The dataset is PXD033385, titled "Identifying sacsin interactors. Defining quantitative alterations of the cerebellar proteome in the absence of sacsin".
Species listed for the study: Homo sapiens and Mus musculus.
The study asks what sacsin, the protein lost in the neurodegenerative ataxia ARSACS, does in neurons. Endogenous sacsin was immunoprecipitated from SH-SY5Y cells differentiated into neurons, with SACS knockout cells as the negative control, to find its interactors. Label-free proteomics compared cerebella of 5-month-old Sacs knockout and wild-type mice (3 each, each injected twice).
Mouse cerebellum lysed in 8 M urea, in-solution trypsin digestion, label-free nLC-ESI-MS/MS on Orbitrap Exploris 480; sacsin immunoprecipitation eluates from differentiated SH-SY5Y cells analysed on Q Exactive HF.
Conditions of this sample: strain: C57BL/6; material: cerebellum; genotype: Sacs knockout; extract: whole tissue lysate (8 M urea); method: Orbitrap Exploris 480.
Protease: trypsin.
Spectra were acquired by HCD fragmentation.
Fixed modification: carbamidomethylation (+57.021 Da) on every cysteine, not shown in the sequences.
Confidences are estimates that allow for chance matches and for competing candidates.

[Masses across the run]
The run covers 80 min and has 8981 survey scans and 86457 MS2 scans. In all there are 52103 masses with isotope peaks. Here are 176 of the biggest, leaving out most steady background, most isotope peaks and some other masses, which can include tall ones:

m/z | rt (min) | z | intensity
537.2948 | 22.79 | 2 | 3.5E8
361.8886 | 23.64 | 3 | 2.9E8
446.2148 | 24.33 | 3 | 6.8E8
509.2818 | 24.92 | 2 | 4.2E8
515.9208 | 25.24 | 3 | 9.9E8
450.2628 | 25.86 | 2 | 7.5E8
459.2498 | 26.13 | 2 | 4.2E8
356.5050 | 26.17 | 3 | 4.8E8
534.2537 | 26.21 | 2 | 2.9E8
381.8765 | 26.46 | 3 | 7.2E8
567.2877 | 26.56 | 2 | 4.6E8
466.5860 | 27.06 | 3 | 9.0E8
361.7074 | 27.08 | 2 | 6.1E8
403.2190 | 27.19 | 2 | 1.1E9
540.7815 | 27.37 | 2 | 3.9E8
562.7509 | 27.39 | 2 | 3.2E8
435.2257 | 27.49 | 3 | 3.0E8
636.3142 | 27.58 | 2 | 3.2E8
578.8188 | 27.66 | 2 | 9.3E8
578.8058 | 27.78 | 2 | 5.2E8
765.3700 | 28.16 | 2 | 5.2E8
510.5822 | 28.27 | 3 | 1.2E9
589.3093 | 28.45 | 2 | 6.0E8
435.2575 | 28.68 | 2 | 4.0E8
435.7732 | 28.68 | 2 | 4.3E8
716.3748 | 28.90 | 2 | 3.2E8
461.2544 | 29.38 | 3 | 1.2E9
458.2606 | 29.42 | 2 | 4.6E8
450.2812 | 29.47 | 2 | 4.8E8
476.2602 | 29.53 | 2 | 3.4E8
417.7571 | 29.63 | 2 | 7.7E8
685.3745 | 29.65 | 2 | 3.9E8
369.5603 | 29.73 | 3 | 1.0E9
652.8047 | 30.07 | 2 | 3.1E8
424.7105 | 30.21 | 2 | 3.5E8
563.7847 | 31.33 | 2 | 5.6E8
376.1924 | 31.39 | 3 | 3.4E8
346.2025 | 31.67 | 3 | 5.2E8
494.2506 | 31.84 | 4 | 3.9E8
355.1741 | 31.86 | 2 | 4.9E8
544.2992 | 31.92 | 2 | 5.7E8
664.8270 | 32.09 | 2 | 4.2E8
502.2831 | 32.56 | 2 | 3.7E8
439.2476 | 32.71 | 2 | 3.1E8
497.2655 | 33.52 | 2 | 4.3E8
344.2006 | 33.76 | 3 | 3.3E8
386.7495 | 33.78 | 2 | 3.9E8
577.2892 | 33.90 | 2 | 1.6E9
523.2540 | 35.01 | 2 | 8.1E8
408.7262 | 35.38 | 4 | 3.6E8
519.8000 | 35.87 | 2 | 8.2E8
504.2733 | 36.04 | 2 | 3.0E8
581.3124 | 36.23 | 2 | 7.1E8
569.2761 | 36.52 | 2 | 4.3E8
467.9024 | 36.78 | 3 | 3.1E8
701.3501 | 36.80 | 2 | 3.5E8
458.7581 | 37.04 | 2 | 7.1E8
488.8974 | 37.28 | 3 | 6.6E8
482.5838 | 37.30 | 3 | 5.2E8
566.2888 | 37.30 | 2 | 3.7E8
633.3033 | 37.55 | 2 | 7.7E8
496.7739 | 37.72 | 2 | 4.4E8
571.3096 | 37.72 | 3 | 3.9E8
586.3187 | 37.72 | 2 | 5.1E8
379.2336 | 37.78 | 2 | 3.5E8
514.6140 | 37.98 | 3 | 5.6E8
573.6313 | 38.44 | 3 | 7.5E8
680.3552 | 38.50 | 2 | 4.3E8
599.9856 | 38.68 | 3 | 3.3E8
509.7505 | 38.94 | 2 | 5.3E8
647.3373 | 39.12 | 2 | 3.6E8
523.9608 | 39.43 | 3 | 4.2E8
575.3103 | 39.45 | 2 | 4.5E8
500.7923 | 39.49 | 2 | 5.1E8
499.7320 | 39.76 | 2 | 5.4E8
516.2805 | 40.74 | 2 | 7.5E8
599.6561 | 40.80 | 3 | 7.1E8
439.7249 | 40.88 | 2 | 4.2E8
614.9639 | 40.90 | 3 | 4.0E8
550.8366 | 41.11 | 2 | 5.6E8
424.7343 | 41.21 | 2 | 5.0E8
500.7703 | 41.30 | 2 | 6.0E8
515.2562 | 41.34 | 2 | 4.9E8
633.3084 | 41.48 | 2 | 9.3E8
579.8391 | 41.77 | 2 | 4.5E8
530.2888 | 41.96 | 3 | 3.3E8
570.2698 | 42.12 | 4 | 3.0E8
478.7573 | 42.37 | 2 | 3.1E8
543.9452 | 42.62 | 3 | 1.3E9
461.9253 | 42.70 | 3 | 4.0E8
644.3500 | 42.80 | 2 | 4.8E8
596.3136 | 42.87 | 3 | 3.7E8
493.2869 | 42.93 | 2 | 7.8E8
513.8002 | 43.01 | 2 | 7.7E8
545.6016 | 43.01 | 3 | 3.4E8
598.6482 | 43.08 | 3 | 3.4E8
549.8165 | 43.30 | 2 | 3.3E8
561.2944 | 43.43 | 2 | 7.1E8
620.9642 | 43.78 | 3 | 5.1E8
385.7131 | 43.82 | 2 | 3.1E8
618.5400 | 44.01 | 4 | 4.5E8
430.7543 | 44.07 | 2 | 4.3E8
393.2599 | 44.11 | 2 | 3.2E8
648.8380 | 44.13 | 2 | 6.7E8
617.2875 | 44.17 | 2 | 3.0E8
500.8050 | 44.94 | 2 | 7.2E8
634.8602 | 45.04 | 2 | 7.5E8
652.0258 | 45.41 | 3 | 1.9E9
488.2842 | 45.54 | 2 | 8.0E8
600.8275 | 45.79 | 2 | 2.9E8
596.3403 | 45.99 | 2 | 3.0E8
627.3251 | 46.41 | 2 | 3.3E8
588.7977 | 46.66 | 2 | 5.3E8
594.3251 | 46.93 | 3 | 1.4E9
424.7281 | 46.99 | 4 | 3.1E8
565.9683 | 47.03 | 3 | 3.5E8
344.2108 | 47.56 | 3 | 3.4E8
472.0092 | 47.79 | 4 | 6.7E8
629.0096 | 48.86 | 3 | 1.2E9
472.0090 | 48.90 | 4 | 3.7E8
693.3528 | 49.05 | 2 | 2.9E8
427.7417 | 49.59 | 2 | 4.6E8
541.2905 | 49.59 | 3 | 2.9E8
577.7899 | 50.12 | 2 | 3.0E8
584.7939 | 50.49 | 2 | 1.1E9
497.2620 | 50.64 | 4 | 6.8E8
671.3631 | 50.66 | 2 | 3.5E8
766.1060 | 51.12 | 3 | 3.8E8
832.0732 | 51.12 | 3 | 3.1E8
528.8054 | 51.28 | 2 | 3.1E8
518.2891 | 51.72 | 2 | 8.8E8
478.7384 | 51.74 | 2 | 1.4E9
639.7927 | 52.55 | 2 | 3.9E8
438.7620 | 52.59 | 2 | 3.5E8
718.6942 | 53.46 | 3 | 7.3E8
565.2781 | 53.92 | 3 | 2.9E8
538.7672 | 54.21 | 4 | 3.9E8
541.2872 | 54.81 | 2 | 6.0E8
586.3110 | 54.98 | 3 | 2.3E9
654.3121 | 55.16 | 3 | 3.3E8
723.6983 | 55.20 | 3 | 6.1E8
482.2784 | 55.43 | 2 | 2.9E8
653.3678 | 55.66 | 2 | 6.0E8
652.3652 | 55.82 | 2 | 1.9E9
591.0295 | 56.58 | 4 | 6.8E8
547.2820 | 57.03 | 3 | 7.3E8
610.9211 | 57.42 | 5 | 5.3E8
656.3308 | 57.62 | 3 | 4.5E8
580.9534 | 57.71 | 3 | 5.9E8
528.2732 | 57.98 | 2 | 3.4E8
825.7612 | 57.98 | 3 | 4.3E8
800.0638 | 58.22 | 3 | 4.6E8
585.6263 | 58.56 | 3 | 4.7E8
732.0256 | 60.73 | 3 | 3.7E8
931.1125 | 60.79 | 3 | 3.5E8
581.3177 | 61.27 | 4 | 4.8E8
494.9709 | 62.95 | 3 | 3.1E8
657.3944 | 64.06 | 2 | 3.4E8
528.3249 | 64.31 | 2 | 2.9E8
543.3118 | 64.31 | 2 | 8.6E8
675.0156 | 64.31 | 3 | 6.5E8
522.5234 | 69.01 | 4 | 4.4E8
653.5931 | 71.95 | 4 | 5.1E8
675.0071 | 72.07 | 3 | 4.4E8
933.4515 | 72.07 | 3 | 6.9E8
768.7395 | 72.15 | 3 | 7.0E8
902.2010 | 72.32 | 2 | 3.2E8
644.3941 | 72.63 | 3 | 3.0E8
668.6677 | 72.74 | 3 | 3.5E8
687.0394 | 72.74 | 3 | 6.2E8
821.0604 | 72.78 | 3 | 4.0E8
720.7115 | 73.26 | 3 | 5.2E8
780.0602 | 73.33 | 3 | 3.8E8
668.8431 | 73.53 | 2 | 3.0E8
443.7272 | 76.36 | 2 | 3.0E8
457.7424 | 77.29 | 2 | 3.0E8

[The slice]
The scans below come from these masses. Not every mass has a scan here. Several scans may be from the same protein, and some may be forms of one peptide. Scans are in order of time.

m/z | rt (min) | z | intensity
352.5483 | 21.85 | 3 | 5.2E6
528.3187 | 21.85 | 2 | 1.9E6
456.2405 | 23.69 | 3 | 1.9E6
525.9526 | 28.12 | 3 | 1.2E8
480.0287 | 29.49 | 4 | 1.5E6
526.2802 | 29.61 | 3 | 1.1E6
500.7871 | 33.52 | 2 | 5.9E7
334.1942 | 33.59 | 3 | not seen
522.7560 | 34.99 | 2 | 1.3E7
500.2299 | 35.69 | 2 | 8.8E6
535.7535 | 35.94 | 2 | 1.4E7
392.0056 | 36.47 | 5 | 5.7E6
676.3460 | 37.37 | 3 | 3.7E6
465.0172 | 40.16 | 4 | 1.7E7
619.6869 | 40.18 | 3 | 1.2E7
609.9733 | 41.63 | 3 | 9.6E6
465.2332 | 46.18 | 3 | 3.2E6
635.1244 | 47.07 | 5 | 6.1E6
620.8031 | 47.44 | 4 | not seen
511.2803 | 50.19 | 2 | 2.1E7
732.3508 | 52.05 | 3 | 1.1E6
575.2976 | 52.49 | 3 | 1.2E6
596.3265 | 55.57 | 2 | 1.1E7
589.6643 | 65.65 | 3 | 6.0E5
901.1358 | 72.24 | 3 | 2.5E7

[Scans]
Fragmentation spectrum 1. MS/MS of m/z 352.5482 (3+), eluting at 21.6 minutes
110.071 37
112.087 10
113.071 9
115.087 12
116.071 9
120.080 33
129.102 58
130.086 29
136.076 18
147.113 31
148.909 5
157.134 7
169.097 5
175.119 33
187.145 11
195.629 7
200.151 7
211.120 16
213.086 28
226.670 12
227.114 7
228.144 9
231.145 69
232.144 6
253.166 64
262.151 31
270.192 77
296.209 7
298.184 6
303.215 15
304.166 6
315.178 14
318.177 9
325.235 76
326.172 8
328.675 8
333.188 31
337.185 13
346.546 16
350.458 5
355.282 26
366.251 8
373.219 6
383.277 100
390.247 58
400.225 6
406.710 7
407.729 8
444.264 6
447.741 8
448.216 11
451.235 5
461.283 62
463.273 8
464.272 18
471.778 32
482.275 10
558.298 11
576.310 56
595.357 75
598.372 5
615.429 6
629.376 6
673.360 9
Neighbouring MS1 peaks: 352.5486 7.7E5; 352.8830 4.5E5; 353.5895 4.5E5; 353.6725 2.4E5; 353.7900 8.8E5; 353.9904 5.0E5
Fragment annotation: 147.113 -> y(1) +K; 303.215 -> y(2) +R; 390.247 -> y(3) +S; 195.629 -> y(3) 2+; 461.283 -> y(4) +A; 231.145 -> y(4) 2+; 576.310 -> y(5) +D; 673.360 -> y(6) +P; 337.185 -> y(6) 2+; 471.778 -> y(8) 2+ +RL; 270.192 -> b(2) +LR; 383.277 -> b(3) +L; 595.357 -> b(5) +PD; 298.184 -> b(5) 2+; 129.102 -> y(1)-H2O; 130.086 -> y(1)-NH3; 373.219 -> y(3)-NH3; 558.298 -> y(5)-H2O; 328.675 -> y(6)-NH3 2+; 253.166 -> b(2)-NH3; 366.251 -> b(3)-NH3; 355.282 -> a(3); 346.546 -> prec-H2O 3+; 213.086 -> internal PD; 315.178 -> internal ASR; 326.172 -> internal LPD; 482.275 -> internal RLPD; 112.087 -> imm(R-NH3)
Matches:
1. LRLPDASRK | 0.99

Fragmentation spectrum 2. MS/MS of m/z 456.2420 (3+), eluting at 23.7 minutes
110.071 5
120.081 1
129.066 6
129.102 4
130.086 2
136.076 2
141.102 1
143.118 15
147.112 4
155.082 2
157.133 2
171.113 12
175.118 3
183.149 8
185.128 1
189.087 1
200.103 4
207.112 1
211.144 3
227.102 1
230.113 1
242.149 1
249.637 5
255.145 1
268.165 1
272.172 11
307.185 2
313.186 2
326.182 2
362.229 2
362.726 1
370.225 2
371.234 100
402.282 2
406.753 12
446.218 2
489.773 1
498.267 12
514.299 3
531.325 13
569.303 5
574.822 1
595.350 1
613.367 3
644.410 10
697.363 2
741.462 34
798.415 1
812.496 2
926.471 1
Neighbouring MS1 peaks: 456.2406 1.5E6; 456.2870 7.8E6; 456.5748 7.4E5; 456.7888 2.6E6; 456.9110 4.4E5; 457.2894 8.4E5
Fragment annotation: 175.118 -> y(1) +R; 272.172 -> y(2) +P; 498.267 -> y(4) +PE; 249.637 -> y(4) 2+; 697.363 -> y(6) +QA; 926.471 -> y(8) +QT; 129.066 -> b(2) +GA; 200.103 -> b(3) +A; 313.186 -> b(4) +L; 569.303 -> b(6) +QQ; 798.415 -> b(8) +TQ; 255.145 -> y(2)-NH3
Matches:
1. GAALQQTQAPEPR | 0.99

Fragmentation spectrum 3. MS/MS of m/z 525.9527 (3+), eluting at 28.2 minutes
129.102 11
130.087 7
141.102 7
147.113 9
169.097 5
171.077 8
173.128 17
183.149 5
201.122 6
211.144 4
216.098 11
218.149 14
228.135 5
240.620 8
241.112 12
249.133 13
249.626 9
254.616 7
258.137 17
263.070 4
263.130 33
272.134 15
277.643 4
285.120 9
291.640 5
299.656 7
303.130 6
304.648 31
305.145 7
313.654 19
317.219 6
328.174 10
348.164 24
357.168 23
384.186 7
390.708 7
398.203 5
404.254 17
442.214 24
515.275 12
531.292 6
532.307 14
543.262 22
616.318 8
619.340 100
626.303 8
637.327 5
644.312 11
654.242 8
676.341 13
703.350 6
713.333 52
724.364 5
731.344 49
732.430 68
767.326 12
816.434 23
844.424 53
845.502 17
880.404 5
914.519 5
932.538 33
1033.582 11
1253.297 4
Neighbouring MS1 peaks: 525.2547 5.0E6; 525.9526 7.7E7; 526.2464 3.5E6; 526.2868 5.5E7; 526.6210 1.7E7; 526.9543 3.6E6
Fragment annotation: 147.113 -> y(1) +K; 218.149 -> y(2) +A; 317.219 -> y(3) +V; 404.254 -> y(4) +S; 532.307 -> y(5) +Q; 619.340 -> y(6) +S; 732.430 -> y(7) +L; 845.502 -> y(8) +L; 932.538 -> y(9) +S; 1033.582 -> y(10) +T; 328.174 -> b(3) +RGN; 442.214 -> b(4) +N; 543.262 -> b(5) +T; 272.134 -> b(5) 2+; 644.312 -> b(6) +T; 731.344 -> b(7) +S; 844.424 -> b(8) +L; 129.102 -> y(1)-H2O; 130.087 -> y(1)-NH3; 201.122 -> y(2)-NH3; 515.275 -> y(5)-NH3; 914.519 -> y(9)-H2O; 616.318 -> y(12)-NH3 2+; 263.130 -> b(5)-H2O 2+; 626.303 -> b(6)-H2O; 313.654 -> b(6)-H2O 2+; 713.333 -> b(7)-H2O; 357.168 -> b(7)-H2O 2+; 703.350 -> a(7); 816.434 -> a(8); 216.098 -> internal NT; 285.120 -> internal SQS-H2O; 303.130 -> internal SQS
Matches:
1. RGNNTTSLLSQSVAK | 0.99

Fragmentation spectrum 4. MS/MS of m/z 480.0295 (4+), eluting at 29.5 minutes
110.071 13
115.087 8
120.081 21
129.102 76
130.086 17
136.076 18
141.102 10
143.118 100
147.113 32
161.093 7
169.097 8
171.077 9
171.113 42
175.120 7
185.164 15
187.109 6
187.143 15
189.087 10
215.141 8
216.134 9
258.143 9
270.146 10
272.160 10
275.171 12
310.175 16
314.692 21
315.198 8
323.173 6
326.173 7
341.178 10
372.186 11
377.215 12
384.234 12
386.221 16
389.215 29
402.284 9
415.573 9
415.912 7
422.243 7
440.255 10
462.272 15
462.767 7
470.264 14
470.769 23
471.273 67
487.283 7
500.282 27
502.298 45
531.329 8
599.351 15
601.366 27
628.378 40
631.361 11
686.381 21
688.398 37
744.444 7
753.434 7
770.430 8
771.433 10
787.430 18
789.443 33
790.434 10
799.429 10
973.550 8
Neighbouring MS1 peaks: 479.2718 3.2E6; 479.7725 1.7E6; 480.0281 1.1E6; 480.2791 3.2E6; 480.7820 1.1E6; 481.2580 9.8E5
Fragment annotation: 147.113 -> y(1) +K; 402.284 -> y(3) +VR; 531.329 -> y(4) +E; 628.378 -> y(5) +P; 314.692 -> y(5) 2+; 973.550 -> y(8) +PFT; 487.283 -> y(8) 2+; 129.102 -> y(1)-H2O; 130.086 -> y(1)-NH3; 599.351 -> y(10)-NH3 2+; 799.429 -> b(7)-NH3; 120.081 -> imm(F)
Matches:
1. KFSKPDLKPFTPEVRK | 0.90

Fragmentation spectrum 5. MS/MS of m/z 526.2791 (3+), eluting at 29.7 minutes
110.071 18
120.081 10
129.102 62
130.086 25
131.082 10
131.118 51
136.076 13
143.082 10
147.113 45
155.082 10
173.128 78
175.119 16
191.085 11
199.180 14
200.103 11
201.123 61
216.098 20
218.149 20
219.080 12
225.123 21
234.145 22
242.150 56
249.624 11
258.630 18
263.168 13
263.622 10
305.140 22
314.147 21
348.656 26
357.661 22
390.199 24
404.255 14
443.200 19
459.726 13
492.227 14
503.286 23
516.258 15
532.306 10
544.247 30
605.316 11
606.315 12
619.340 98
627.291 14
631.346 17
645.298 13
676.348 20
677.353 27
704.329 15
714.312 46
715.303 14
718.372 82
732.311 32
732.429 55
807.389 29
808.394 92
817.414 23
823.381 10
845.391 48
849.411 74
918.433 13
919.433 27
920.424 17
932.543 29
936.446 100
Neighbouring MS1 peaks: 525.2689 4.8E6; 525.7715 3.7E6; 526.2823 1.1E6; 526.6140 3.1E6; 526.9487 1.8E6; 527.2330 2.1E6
Against scan 3, this peptide measures about 0.98 Da heavier. The peaks in common include that scan's y(1), y(2), y(4), y(5), y(6), y(7) and y(9). Moved by the same mass: that scan's b(4) to 443.200, b(5) to 544.247, b(6) to 645.298.
Fragment annotation: 147.113 -> y(1) +K; 218.149 -> y(2) +A; 404.255 -> y(4) +SV; 532.306 -> y(5) +Q; 619.340 -> y(6) +S; 732.429 -> y(7) +L; 932.543 -> y(9) +SL; 443.200 -> b(4); 544.247 -> b(5) +T; 645.298 -> b(6) +T; 129.102 -> y(1)-H2O; 130.086 -> y(1)-NH3; 201.123 -> y(2)-NH3; 263.622 -> b(5)-H2O 2+; 627.291 -> b(6)-H2O; 314.147 -> b(6)-H2O 2+; 714.312 -> b(7)-H2O; 715.303 -> b(7)-NH3; 357.661 -> b(7)-H2O 2+
Matches:
1. RGNN[+0.9840]TTSLLSQSVAK | 0.50
2. RGN[+0.9840]NTTSLLSQSVAK | 0.45

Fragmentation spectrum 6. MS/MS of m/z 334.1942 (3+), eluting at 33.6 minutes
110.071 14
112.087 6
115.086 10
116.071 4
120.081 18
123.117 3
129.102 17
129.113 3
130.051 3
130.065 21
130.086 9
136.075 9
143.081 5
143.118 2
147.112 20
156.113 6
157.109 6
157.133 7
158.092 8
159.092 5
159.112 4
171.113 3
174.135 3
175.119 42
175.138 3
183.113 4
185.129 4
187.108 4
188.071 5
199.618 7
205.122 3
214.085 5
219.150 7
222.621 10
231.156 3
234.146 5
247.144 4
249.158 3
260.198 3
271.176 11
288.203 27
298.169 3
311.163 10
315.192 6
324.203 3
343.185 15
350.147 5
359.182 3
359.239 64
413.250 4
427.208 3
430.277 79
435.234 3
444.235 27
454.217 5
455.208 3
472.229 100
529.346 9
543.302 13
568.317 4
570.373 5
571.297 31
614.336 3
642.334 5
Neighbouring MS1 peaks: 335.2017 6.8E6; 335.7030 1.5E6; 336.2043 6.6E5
Fragment annotation: 175.119 -> y(1) +R; 288.203 -> y(2) +L; 359.239 -> y(3) +A; 430.277 -> y(4) +A; 529.346 -> y(5) +V; 343.185 -> b(2) +RW; 472.229 -> b(3) +E; 571.297 -> b(4) +V; 642.334 -> b(5) +A; 157.109 -> y(1)-H2O; 158.092 -> y(1)-NH3; 271.176 -> y(2)-NH3; 413.250 -> y(4)-NH3; 454.217 -> b(3)-H2O; 129.113 -> a(1); 315.192 -> a(2); 444.235 -> a(3); 543.302 -> a(4); 614.336 -> a(5); 115.086 -> internal AA-CO; 143.081 -> internal AA; 143.118 -> internal VA-CO; 157.133 -> internal AL-CO; 171.113 -> internal VA; 185.129 -> internal AL; 112.087 -> imm(R-NH3); 159.092 -> imm(W)
Matches:
1. RWEVAALR | 0.99

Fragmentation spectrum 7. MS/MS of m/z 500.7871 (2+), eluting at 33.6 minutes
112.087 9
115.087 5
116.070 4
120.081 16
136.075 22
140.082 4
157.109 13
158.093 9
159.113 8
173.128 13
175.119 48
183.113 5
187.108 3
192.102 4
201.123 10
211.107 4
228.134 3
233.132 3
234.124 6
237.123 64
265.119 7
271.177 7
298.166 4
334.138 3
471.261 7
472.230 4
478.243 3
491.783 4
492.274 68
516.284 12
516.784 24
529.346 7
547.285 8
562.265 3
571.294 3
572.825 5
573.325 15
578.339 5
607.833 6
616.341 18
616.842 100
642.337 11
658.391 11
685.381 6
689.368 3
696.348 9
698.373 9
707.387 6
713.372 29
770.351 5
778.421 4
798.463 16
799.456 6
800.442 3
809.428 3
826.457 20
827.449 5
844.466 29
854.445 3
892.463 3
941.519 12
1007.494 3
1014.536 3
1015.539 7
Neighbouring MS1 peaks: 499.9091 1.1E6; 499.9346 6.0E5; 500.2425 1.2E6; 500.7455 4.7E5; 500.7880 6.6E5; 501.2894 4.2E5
Same neutral mass as scan 6, in a different charge state and at about the same time. Recurring here: scan 6's b(3), b(4), b(5), y(1) and y(5).
Fragment annotation: 175.119 -> y(1) +R; 529.346 -> y(5); 658.391 -> y(6) +E; 844.466 -> y(7) +W; 472.230 -> b(3) +RWE; 571.294 -> b(4) +V; 642.337 -> b(5) +A; 713.372 -> b(6) +A; 826.457 -> b(7) +L; 157.109 -> y(1)-H2O; 158.093 -> y(1)-NH3; 271.177 -> y(2)-NH3; 696.348 -> b(6)-NH3; 809.428 -> b(7)-NH3; 685.381 -> a(6); 798.463 -> a(7); 491.783 -> prec-H2O 2+; 492.274 -> prec-NH3 2+; 112.087 -> imm(R-NH3)
Matches:
1. RWEVAALR | 0.99
Probably co-isolated: INFDDNAEFRQK/3 at m/z 499.58, with 228.134 -> b(2); 578.339 -> y(4); 707.387 -> y(5); 778.421 -> y(6); 892.463 -> y(7); 1007.494 -> y(8)

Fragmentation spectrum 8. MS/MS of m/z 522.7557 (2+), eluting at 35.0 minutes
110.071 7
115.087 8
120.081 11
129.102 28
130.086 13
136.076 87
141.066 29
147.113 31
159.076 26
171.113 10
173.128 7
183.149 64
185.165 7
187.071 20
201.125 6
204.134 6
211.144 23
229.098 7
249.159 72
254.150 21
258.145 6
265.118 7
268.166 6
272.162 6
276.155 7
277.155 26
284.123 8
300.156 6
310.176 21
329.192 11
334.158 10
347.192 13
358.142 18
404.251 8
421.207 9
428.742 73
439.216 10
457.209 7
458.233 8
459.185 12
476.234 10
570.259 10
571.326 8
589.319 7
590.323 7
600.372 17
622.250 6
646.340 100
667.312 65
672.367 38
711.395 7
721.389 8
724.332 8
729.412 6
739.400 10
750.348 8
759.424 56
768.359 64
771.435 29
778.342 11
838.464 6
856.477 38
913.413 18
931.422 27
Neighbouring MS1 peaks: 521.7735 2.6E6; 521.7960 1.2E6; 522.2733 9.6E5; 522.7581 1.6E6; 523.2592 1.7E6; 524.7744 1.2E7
Fragment annotation: 147.113 -> y(1) +K; 310.176 -> y(2) +Y; 439.216 -> y(3) +E; 570.259 -> y(4) +M; 667.312 -> y(5) +P; 334.158 -> y(5) 2+; 768.359 -> y(6) +T; 931.422 -> y(7) +Y; 277.155 -> b(2) +IY; 129.102 -> y(1)-H2O; 130.086 -> y(1)-NH3; 421.207 -> y(3)-H2O; 750.348 -> y(6)-H2O; 913.413 -> y(7)-H2O; 457.209 -> y(7)-H2O 2+; 249.159 -> a(2); 358.142 -> internal PME; 136.076 -> imm(Y)
Matches:
1. IYTPMEYK | 0.99
Probably co-isolated: ADPLGLEAEK/2 at m/z 521.77, with 187.071 -> b(2); 276.155 -> y(2); 284.123 -> b(3); 347.192 -> y(3); 476.234 -> y(4); 589.319 -> y(5); 646.340 -> y(6); 759.424 -> y(7); 856.477 -> y(8)

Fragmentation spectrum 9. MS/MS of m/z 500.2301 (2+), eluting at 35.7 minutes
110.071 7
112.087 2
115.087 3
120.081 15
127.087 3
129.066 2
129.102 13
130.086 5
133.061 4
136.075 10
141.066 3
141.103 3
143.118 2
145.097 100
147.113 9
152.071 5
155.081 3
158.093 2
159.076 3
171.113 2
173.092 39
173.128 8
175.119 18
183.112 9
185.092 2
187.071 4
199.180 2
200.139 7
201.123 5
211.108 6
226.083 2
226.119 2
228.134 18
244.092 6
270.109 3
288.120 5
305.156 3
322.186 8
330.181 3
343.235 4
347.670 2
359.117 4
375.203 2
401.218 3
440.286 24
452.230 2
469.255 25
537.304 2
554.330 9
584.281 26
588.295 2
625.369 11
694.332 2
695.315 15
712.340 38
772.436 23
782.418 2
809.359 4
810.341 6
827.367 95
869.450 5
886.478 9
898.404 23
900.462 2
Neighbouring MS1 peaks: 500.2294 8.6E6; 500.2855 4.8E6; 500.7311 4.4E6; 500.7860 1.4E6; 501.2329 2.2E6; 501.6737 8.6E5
Fragment annotation: 175.119 -> y(1) +R; 322.186 -> y(2) +F; 469.255 -> y(3) +F; 584.281 -> y(4) +D; 712.340 -> y(5) +Q; 827.367 -> y(6) +D; 898.404 -> y(7) +A; 173.092 -> b(2) +TA; 288.120 -> b(3) +D; 158.093 -> y(1)-NH3; 452.230 -> y(3)-NH3; 694.332 -> y(5)-H2O; 695.315 -> y(5)-NH3; 347.670 -> y(5)-H2O 2+; 809.359 -> y(6)-H2O; 810.341 -> y(6)-NH3; 155.081 -> b(2)-H2O; 270.109 -> b(3)-H2O; 145.097 -> a(2); 159.076 -> internal AD-CO; 187.071 -> internal AD; 244.092 -> internal DQ; 359.117 -> internal DQD; 112.087 -> imm(R-NH3); 120.081 -> imm(F)
Matches:
1. TADQDFFR | 0.99
Probably co-isolated: LNFANPPVK/2 at m/z 500.29, with 147.113 -> y(1); 228.134 -> b(2); 343.235 -> y(3); 375.203 -> b(3); 440.286 -> y(4); 554.330 -> y(5); 625.369 -> y(6); 772.436 -> y(7); 886.478 -> y(8)

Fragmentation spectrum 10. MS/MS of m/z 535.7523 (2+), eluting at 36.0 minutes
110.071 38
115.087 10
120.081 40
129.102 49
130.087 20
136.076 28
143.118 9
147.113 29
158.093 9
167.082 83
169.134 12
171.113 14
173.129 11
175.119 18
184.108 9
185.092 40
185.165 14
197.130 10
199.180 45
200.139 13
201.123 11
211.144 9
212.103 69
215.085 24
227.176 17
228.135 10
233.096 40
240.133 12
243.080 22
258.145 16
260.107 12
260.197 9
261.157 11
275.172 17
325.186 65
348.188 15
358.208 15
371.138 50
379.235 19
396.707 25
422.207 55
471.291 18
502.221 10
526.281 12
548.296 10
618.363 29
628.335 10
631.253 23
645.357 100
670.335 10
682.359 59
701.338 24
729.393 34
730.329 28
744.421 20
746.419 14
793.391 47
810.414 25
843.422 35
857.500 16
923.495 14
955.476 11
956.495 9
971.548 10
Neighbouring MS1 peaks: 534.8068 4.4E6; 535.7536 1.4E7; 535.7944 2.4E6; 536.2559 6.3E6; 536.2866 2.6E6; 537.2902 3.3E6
Fragment annotation: 147.113 -> y(1) +K; 275.172 -> y(2) +Q; 422.207 -> y(3) +M[+15.9949]; 682.359 -> y(5) +FL; 810.414 -> y(6) +Q; 129.102 -> y(1)-H2O; 130.087 -> y(1)-NH3; 258.145 -> y(2)-NH3; 358.208 -> y(3)-CH4SO; 471.291 -> y(4)-CH4SO; 618.363 -> y(5)-CH4SO; 746.419 -> y(6)-CH4SO; 793.391 -> y(6)-NH3; 243.080 -> b(2)-H2O; 371.138 -> b(3)-H2O; 233.096 -> a(2); 120.081 -> imm(F)
Matches:
1. EMQFLM[+15.9949]QK | 0.99

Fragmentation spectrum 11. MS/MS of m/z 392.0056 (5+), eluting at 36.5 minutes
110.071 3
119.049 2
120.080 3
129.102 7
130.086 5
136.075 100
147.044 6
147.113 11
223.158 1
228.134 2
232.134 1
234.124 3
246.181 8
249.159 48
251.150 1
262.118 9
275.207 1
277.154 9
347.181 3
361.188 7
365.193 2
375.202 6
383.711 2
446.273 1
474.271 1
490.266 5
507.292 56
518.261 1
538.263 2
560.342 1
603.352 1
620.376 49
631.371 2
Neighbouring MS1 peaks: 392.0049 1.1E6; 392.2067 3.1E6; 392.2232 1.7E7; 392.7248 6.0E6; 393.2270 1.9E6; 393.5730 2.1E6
Fragment annotation: 147.113 -> y(1) +K; 275.207 -> y(2) +K; 223.158 -> y(4) 2+ +AV; 560.342 -> y(5) +D; 631.371 -> y(6) +A; 251.150 -> b(2) +HL; 365.193 -> b(3) +N; 129.102 -> y(1)-H2O; 130.086 -> y(1)-NH3; 347.181 -> b(3)-H2O; 110.071 -> imm(H); 136.075 -> imm(Y)
Matches:
1. HLNLEYHSSMIADAVKK | 0.90

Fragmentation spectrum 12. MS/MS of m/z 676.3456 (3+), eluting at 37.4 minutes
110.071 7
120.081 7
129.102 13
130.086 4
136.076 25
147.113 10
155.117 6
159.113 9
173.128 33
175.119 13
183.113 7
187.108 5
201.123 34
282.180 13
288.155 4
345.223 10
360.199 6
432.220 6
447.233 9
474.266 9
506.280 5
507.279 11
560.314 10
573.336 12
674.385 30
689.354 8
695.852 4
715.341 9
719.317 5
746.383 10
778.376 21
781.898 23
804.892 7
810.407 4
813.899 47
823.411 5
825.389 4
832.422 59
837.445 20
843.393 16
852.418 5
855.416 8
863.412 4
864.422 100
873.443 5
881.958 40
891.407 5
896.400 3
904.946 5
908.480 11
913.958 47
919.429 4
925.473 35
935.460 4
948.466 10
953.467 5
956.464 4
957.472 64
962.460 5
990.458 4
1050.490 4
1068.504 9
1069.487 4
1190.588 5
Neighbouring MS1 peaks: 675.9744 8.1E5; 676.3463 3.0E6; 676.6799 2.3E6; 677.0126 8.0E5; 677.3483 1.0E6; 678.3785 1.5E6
Fragment annotation: 175.119 -> y(1) +R; 345.223 -> y(3) +GI; 474.266 -> y(4) +E; 674.385 -> y(6) +TV; 837.445 -> y(7) +Y; 908.480 -> y(8) +A; 778.376 -> y(13) 2+; 813.899 -> y(14) 2+ +A; 864.422 -> y(15) 2+ +T; 913.958 -> y(16) 2+ +V; 957.472 -> y(17) 2+ +S; 201.123 -> b(2) +LS; 1190.588 -> b(11); 746.383 -> y(13)-CH4SO 2+; 781.898 -> y(14)-CH4SO 2+; 804.892 -> y(14)-H2O 2+; 832.422 -> y(15)-CH4SO 2+; 855.416 -> y(15)-H2O 2+; 881.958 -> y(16)-CH4SO 2+; 904.946 -> y(16)-H2O 2+; 925.473 -> y(17)-CH4SO 2+; 948.466 -> y(17)-H2O 2+; 183.113 -> b(2)-H2O; 282.180 -> b(3)-H2O; 173.128 -> a(2); 159.113 -> internal SV-CO; 187.108 -> internal SV; 288.155 -> internal SVT; 136.076 -> imm(Y)
Matches:
1. LSVTATRENM[+15.9949]AYTVEGIR | 0.99

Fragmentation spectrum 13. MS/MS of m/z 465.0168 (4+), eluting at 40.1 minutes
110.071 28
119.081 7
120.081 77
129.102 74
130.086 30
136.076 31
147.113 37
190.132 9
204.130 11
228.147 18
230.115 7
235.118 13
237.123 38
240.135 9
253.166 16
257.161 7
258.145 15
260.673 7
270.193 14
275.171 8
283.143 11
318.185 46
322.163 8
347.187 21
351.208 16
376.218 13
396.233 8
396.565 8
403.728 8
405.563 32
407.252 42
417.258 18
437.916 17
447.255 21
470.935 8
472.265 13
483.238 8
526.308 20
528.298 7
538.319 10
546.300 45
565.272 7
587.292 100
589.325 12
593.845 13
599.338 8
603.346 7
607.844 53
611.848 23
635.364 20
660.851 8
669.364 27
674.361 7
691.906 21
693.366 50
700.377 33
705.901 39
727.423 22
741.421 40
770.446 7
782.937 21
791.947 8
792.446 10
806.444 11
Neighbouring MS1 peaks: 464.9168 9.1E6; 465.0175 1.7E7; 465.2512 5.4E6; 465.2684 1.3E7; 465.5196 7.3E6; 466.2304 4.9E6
Fragment annotation: 147.113 -> y(1) +K; 275.171 -> y(2) +Q; 376.218 -> y(3) +T; 447.255 -> y(4) +A; 806.444 -> y(7) +YPV; 403.728 -> y(7) 2+; 538.319 -> y(9) 2+ +LR; 611.848 -> y(10) 2+ +F; 669.364 -> y(11) 2+ +D; 270.193 -> b(2) +LR; 407.252 -> b(3) +H; 204.130 -> b(3) 2+; 260.673 -> b(4) 2+ +L; 635.364 -> b(5) +D; 318.185 -> b(5) 2+; 526.308 -> b(8) 2+ +FLR; 351.208 -> b(8) 3+; 607.844 -> b(9) 2+ +Y; 405.563 -> b(9) 3+; 437.916 -> b(10) 3+ +P; 705.901 -> b(11) 2+ +V; 470.935 -> b(11) 3+; 741.421 -> b(12) 2+ +A; 791.947 -> b(13) 2+ +T; 528.298 -> b(13) 3+; 129.102 -> y(1)-H2O; 130.086 -> y(1)-NH3; 257.161 -> y(2)-H2O; 258.145 -> y(2)-NH3; 603.346 -> y(10)-NH3 2+; 660.851 -> y(11)-NH3 2+; 253.166 -> b(2)-NH3; 599.338 -> b(9)-NH3 2+; 782.937 -> b(13)-H2O 2+; 230.115 -> internal TQ; 110.071 -> imm(H); 120.081 -> imm(F); 136.076 -> imm(Y); 792.446 -> b(13) 2+ M+1
Matches:
1. LRHLDFLRYPVATQK | 0.99
Probably co-isolated: RAPFDLFENRK/3 at m/z 464.92, with 228.147 -> b(2); 417.258 -> y(3); 472.265 -> b(4); 546.300 -> y(4); 587.292 -> b(5); 693.366 -> y(5); 700.377 -> b(6)

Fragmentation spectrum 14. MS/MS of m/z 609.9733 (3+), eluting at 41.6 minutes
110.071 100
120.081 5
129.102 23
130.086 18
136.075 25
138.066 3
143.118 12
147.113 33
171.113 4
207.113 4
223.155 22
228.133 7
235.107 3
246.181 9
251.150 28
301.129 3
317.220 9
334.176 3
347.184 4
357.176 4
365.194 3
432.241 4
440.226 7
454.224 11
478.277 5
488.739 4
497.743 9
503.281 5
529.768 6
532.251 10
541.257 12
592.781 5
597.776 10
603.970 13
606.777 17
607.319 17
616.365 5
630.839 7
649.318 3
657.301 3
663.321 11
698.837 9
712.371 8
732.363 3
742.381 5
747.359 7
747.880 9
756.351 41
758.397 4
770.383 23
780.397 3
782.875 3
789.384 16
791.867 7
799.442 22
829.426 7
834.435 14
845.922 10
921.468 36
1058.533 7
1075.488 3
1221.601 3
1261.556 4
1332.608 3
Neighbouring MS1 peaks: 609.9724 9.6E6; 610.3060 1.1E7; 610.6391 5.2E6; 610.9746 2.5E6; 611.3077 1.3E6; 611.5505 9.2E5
Relative to scan 11, the neutral mass is about 128.09 Da lighter. Shared peaks include that scan's b(2), b(3) and y(1). Shifted by that mass: that scan's y(5) to 432.241 (y(4) here), y(6) to 503.281 (y(5) here).
Fragment annotation: 147.113 -> y(1) +K; 246.181 -> y(2) +V; 317.220 -> y(3) +A; 432.241 -> y(4) +D; 503.281 -> y(5) +A; 616.365 -> y(6) +I; 834.435 -> y(8) +SM; 921.468 -> y(9) +S; 1058.533 -> y(10) +H; 529.768 -> y(10) 2+; 1221.601 -> y(11) +Y; 732.363 -> y(13) 2+ +LE; 789.384 -> y(14) 2+ +N; 845.922 -> y(15) 2+ +L; 251.150 -> b(2) +HL; 365.194 -> b(3) +N; 478.277 -> b(4) +L; 607.319 -> b(5) +E; 770.383 -> b(6) +Y; 454.224 -> b(7) 2+ +H; 497.743 -> b(8) 2+ +S; 541.257 -> b(9) 2+ +S; 606.777 -> b(10) 2+ +M; 663.321 -> b(11) 2+ +I; 698.837 -> b(12) 2+ +A; 756.351 -> b(13) 2+ +D; 791.867 -> b(14) 2+ +A; 129.102 -> y(1)-H2O; 130.086 -> y(1)-NH3; 347.184 -> b(3)-H2O; 488.739 -> b(8)-H2O 2+; 532.251 -> b(9)-H2O 2+; 597.776 -> b(10)-H2O 2+; 223.155 -> a(2); 603.970 -> prec-H2O 3+; 143.118 -> internal AV-CO; 171.113 -> internal AV; 228.133 -> internal LN; 301.129 -> internal YH; 357.176 -> internal NLE; 110.071 -> imm(H); 136.075 -> imm(Y)
Matches:
1. HLNLEYHSSMIADAVK | 0.99

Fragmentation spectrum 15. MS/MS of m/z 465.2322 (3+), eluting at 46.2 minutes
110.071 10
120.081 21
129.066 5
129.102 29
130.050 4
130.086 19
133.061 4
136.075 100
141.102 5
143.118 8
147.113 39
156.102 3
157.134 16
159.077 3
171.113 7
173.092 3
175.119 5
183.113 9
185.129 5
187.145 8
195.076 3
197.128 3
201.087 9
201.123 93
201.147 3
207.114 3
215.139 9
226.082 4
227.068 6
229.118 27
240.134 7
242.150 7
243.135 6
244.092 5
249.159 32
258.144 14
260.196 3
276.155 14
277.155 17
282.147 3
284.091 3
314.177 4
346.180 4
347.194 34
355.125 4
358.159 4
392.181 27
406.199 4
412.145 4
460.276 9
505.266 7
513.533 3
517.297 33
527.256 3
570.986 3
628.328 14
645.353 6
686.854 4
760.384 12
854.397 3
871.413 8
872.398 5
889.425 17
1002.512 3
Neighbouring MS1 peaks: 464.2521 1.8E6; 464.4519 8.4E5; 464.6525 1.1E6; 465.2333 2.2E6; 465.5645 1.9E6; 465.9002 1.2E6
Fragment annotation: 147.113 -> y(1) +K; 276.155 -> y(2) +E; 347.194 -> y(3) +A; 460.276 -> y(4) +L; 517.297 -> y(5) +G; 645.353 -> y(6) +Q; 760.384 -> y(7) +D; 889.425 -> y(8) +E; 1002.512 -> y(9) +L; 229.118 -> b(2) +DL; 392.181 -> b(3) +Y; 505.266 -> b(4) +L; 129.102 -> y(1)-H2O; 130.086 -> y(1)-NH3; 258.144 -> y(2)-H2O; 628.328 -> y(6)-NH3; 314.177 -> y(6)-H2O 2+; 871.413 -> y(8)-H2O; 872.398 -> y(8)-NH3; 201.123 -> a(2); 143.118 -> internal GL-CO; 157.134 -> internal LA-CO; 171.113 -> internal GL; 173.092 -> internal AE-CO; 185.129 -> internal LA; 201.087 -> internal AE; 215.139 -> internal LE-CO; 242.150 -> internal GLA; 243.135 -> internal LE; 244.092 -> internal DQ; 249.159 -> internal LY-CO; 277.155 -> internal LY; 358.159 -> internal LED; 406.199 -> internal YLE; 136.075 -> imm(Y)
Matches:
1. DLYLEDQGLAEK | 0.99

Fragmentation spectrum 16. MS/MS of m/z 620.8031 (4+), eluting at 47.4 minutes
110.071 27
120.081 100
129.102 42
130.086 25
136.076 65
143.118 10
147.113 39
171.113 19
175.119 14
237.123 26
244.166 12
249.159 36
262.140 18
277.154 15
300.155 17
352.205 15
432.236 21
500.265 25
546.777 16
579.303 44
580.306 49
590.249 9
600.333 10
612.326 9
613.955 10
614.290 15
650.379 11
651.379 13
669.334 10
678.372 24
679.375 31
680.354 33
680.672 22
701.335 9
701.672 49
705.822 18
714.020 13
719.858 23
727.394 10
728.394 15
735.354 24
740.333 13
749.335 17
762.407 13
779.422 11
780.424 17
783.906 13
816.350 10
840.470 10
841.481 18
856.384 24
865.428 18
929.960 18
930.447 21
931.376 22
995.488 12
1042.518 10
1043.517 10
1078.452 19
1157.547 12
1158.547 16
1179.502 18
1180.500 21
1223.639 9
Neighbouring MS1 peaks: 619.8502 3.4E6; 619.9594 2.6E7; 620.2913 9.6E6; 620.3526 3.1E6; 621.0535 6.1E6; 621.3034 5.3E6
Fragment annotation: 175.119 -> y(1) +R; 352.205 -> y(5) 2+; 719.858 -> y(12) 2+; 783.906 -> y(13) 2+ +K; 865.428 -> y(14) 2+ +Y; 929.960 -> y(15) 2+ +E; 701.672 -> y(17) 3+ +PM[+15.9949]; 735.354 -> y(18) 3+ +T; 277.154 -> b(2) +IY; 249.159 -> a(2); 300.155 -> internal GEL; 136.076 -> imm(Y)
Matches:
1. IYTPM[+15.9949]EYKGELASYDMQLRR | 0.90
Probably co-isolated: RGFAFVTFDDHDSVDK/3 at m/z 619.29, with 147.113 -> y(1); 262.140 -> y(2); 432.236 -> b(4); 579.303 -> b(5); 678.372 -> b(6); 779.422 -> b(7)

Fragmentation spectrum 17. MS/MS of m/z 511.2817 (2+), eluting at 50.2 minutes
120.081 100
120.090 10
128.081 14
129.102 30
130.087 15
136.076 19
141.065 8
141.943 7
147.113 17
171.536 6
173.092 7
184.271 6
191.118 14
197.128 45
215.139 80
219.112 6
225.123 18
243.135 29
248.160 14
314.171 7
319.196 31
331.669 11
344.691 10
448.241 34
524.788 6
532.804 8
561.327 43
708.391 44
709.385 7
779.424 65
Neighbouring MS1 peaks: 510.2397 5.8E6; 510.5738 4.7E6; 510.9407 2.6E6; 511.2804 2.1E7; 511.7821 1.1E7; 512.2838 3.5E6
Fragment annotation: 147.113 -> y(1) +K; 248.160 -> y(2) +T; 319.196 -> y(3) +A; 448.241 -> y(4) +E; 561.327 -> y(5) +L; 708.391 -> y(6) +F; 779.424 -> y(7) +A; 243.135 -> b(2) +EL; 314.171 -> b(3) +A; 129.102 -> y(1)-H2O; 130.087 -> y(1)-NH3; 225.123 -> b(2)-H2O; 215.139 -> a(2); 173.092 -> internal AT; 191.118 -> internal AF-CO; 219.112 -> internal AF; 120.081 -> imm(F)
Matches:
1. ELAFLEATK | 0.99

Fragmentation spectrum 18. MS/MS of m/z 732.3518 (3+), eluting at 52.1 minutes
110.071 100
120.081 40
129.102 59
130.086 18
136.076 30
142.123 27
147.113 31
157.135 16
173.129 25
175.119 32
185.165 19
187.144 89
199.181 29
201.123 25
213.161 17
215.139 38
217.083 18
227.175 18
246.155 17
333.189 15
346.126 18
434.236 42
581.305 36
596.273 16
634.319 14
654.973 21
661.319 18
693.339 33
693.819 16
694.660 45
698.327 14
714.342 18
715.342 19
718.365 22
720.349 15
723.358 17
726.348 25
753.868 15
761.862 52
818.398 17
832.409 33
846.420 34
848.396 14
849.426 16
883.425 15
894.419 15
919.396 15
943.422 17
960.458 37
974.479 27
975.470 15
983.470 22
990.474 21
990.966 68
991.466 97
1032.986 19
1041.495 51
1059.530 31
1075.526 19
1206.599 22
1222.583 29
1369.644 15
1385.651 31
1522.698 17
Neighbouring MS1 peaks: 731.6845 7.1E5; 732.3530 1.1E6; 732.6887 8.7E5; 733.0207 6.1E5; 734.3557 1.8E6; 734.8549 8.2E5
Fragment annotation: 175.119 -> y(1) +R; 246.155 -> y(2) +A; 333.189 -> y(3) +S; 434.236 -> y(4) +T; 581.305 -> y(5) +F; 718.365 -> y(6) +H; 832.409 -> y(7) +N; 960.458 -> y(8) +Q; 1059.530 -> y(9) +V; 1206.599 -> y(10) +F; 1369.644 -> y(11) +Y; 1522.698 -> y(12) +H[+15.9949]; 761.862 -> y(12) 2+; 818.398 -> y(13) 2+ +L; 990.966 -> y(16) 2+ +SEE; 1041.495 -> y(17) 2+ +T; 694.660 -> y(17) 3+; 215.139 -> b(2) +IT; 975.470 -> b(16) 2+; 943.422 -> y(8)-NH3; 1032.986 -> y(17)-NH3 2+; 187.144 -> a(2); 726.348 -> prec-H2O 3+; 217.083 -> internal SE; 346.126 -> internal SEE; 110.071 -> imm(H); 120.081 -> imm(F); 136.076 -> imm(Y); 991.466 -> y(16) 2+ M+1
Matches:
1. ITSEELH[+15.9949]YFVQNHFTSAR | 0.55

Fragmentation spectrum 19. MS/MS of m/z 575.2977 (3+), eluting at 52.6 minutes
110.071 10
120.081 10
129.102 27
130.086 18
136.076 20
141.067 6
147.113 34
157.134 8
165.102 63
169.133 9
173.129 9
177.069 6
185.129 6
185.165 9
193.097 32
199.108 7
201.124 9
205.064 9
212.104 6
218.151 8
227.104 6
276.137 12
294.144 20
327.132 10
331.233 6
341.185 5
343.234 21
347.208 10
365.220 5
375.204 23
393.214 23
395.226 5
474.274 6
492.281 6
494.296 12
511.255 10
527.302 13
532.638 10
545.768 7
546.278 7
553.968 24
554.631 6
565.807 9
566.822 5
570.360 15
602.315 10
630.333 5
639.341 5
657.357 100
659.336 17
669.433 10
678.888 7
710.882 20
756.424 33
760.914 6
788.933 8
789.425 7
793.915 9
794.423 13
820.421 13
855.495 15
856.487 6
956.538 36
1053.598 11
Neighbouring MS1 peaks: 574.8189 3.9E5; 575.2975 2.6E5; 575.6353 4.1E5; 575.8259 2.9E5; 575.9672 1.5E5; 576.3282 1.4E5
Fragment annotation: 147.113 -> y(1) +K; 343.234 -> y(3) +PV; 570.360 -> y(5) +LN; 669.433 -> y(6) +V; 710.882 -> y(12) 2+; 788.933 -> y(14) 2+ +GV; 205.064 -> b(2) +M[+15.9949]G; 630.333 -> b(6); 129.102 -> y(1)-H2O; 130.086 -> y(1)-NH3; 678.888 -> y(12)-CH4SO 2+; 141.067 -> b(2)-CH4SO; 177.069 -> a(2); 276.137 -> a(3); 553.968 -> prec-CH4SO 3+; 136.076 -> imm(Y)
Matches:
1. M[+15.9949]GVGRLDM[+15.9949]YVLNPVK | 0.99

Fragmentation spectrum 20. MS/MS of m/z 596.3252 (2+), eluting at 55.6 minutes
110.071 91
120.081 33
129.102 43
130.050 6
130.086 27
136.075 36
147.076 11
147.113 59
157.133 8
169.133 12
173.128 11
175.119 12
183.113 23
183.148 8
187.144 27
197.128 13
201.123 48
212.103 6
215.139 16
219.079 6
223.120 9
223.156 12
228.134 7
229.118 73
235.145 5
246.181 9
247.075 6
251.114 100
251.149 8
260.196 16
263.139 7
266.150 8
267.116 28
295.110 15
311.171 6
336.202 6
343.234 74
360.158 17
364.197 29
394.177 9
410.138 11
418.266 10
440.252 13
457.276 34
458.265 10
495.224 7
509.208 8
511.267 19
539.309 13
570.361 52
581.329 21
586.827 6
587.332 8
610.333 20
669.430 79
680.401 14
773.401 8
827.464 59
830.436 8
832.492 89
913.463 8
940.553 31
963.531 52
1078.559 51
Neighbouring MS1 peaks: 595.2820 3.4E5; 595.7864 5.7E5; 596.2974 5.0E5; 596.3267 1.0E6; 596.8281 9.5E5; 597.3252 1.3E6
Against scan 19, the neutral mass is about 532.24 Da lighter. The peaks in common include scan 19's y(1), y(3), y(5) and y(6).
Fragment annotation: 147.113 -> y(1) +K; 246.181 -> y(2) +V; 343.234 -> y(3) +P; 457.276 -> y(4) +N; 570.361 -> y(5) +L; 669.430 -> y(6) +V; 832.492 -> y(7) +Y; 963.531 -> y(8) +M; 1078.559 -> y(9) +D; 229.118 -> b(2) +LD; 360.158 -> b(3) +M; 129.102 -> y(1)-H2O; 130.086 -> y(1)-NH3; 440.252 -> y(4)-NH3; 201.123 -> a(2); 169.133 -> internal PV-CO; 197.128 -> internal PV; 212.103 -> internal NP; 219.079 -> internal DM-CO; 228.134 -> internal LN; 235.145 -> internal YV-CO; 247.075 -> internal DM; 263.139 -> internal YV; 267.116 -> internal MY-CO; 295.110 -> internal MY; 311.171 -> internal NPV; 394.177 -> internal MYV; 410.138 -> internal DMY; 509.208 -> internal DMYV; 136.075 -> imm(Y)
Matches:
1. LDMYVLNPVK | 0.99

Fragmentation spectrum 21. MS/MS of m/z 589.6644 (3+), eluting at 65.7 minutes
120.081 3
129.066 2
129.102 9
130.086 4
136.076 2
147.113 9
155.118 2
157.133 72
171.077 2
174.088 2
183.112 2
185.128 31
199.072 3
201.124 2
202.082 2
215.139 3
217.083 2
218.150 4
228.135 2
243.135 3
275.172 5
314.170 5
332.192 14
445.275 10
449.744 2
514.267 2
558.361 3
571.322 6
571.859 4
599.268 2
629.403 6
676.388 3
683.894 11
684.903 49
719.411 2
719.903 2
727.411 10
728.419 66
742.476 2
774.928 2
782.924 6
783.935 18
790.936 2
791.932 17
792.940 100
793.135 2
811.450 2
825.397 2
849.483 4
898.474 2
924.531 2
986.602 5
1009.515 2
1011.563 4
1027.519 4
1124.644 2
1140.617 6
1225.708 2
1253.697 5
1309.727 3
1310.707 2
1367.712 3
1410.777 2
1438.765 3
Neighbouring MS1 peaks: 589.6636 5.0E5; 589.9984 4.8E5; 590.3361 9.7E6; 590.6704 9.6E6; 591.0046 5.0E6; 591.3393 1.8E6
Fragment annotation: -
Matches: unassigned

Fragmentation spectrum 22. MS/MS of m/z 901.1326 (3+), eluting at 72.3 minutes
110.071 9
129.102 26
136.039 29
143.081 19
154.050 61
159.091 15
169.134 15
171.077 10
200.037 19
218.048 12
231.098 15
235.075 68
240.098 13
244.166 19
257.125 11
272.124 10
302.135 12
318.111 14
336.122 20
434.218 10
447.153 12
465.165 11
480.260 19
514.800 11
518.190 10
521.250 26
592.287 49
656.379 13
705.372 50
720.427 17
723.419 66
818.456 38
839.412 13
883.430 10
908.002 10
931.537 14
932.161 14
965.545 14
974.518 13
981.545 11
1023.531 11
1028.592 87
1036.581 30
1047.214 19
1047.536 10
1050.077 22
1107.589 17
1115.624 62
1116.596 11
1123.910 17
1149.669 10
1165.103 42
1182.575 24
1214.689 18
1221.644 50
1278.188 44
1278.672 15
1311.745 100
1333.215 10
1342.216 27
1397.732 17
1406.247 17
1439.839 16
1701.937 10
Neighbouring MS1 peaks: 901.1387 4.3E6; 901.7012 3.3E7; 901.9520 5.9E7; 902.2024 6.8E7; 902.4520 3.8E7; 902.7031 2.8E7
Fragment annotation: 244.166 -> y(2) +PK; 723.419 -> y(6); 965.545 -> y(8) +EI; 1036.581 -> y(9) +A; 1149.669 -> y(10) +L; 974.518 -> y(17) 2+; 883.430 -> b(8); 1182.575 -> b(11) +PTT; 129.102 -> y(1)-H2O; 171.077 -> b(2)-H2O; 159.091 -> imm(W)
Matches:
1. STPPTRNEPTTPSWLAEIPPWVPK | 0.90

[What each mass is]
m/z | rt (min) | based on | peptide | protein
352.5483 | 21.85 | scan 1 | LRLPDASRK | Map1a
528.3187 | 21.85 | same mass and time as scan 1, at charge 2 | LRLPDASRK | Map1a
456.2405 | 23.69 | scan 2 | GAALQQTQAPEPR | Map1a
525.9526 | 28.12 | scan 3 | RGNNTTSLLSQSVAK | Uqcrc2
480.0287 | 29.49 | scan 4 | KFSKPDLKPFTPEVRK | Map1a
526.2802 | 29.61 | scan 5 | RGNN[+0.9840]TTSLLSQSVAK (site uncertain) | Uqcrc2
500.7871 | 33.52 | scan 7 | RWEVAALR | Uqcrc2
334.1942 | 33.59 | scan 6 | RWEVAALR | Uqcrc2
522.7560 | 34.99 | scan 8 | IYTPMEYK | Idh3b
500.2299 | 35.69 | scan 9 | TADQDFFR | Map1a
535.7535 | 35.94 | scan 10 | EMQFLM[+15.9949]QK | Map1a
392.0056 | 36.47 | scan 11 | HLNLEYHSSMIADAVKK | Idh3b
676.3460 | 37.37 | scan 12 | LSVTATRENM[+15.9949]AYTVEGIR | Uqcrc2
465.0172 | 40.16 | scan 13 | LRHLDFLRYPVATQK | Map1a
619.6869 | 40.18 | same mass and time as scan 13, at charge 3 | LRHLDFLRYPVATQK | Map1a
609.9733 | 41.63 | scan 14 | HLNLEYHSSMIADAVK | Idh3b
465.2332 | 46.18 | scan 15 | DLYLEDQGLAEK | Map1a
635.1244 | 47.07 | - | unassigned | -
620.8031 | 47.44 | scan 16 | IYTPM[+15.9949]EYKGELASYDMQLRR | Idh3b
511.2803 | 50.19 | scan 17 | ELAFLEATK | Pcyt2
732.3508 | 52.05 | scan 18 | ITSEELH[+15.9949]YFVQNHFTSAR (uncertain) | Uqcrc2, if the peptide is right
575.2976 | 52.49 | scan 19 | M[+15.9949]GVGRLDM[+15.9949]YVLNPVK | Map1a
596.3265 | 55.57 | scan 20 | LDMYVLNPVK | Map1a
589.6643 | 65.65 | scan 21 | unassigned | -
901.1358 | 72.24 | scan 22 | STPPTRNEPTTPSWLAEIPPWVPK | Map1a

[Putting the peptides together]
- Scans 1, 2, 4, 9, 10, 13, 15, 19, 20 and 22: 10 peptides of Microtubule-associated protein 1A (Map1a, Q9QYR6). These scans cover residues 143-151, 193-207, 211-218, 283-297, 458-473, 1419-1430, 1438-1450, 1796-1819 and 2679-2686 of its 2776 residues.
- Scans 3, 5, 6, 7 and 12: 3 peptides of Cytochrome b-c1 complex subunit 2, mitochondrial (Uqcrc2, Q9DB77). These scans cover residues 110-127, 148-155 and 301-315 of its 453 residues. Scan 18 may belong here too.
- Scans 8, 11, 14 and 16: 4 peptides of Isocitrate dehydrogenase [NAD] subunit, mitochondrial (Idh3b, Q91VA7). These scans cover residues 114-133 and 334-350 of its 384 residues.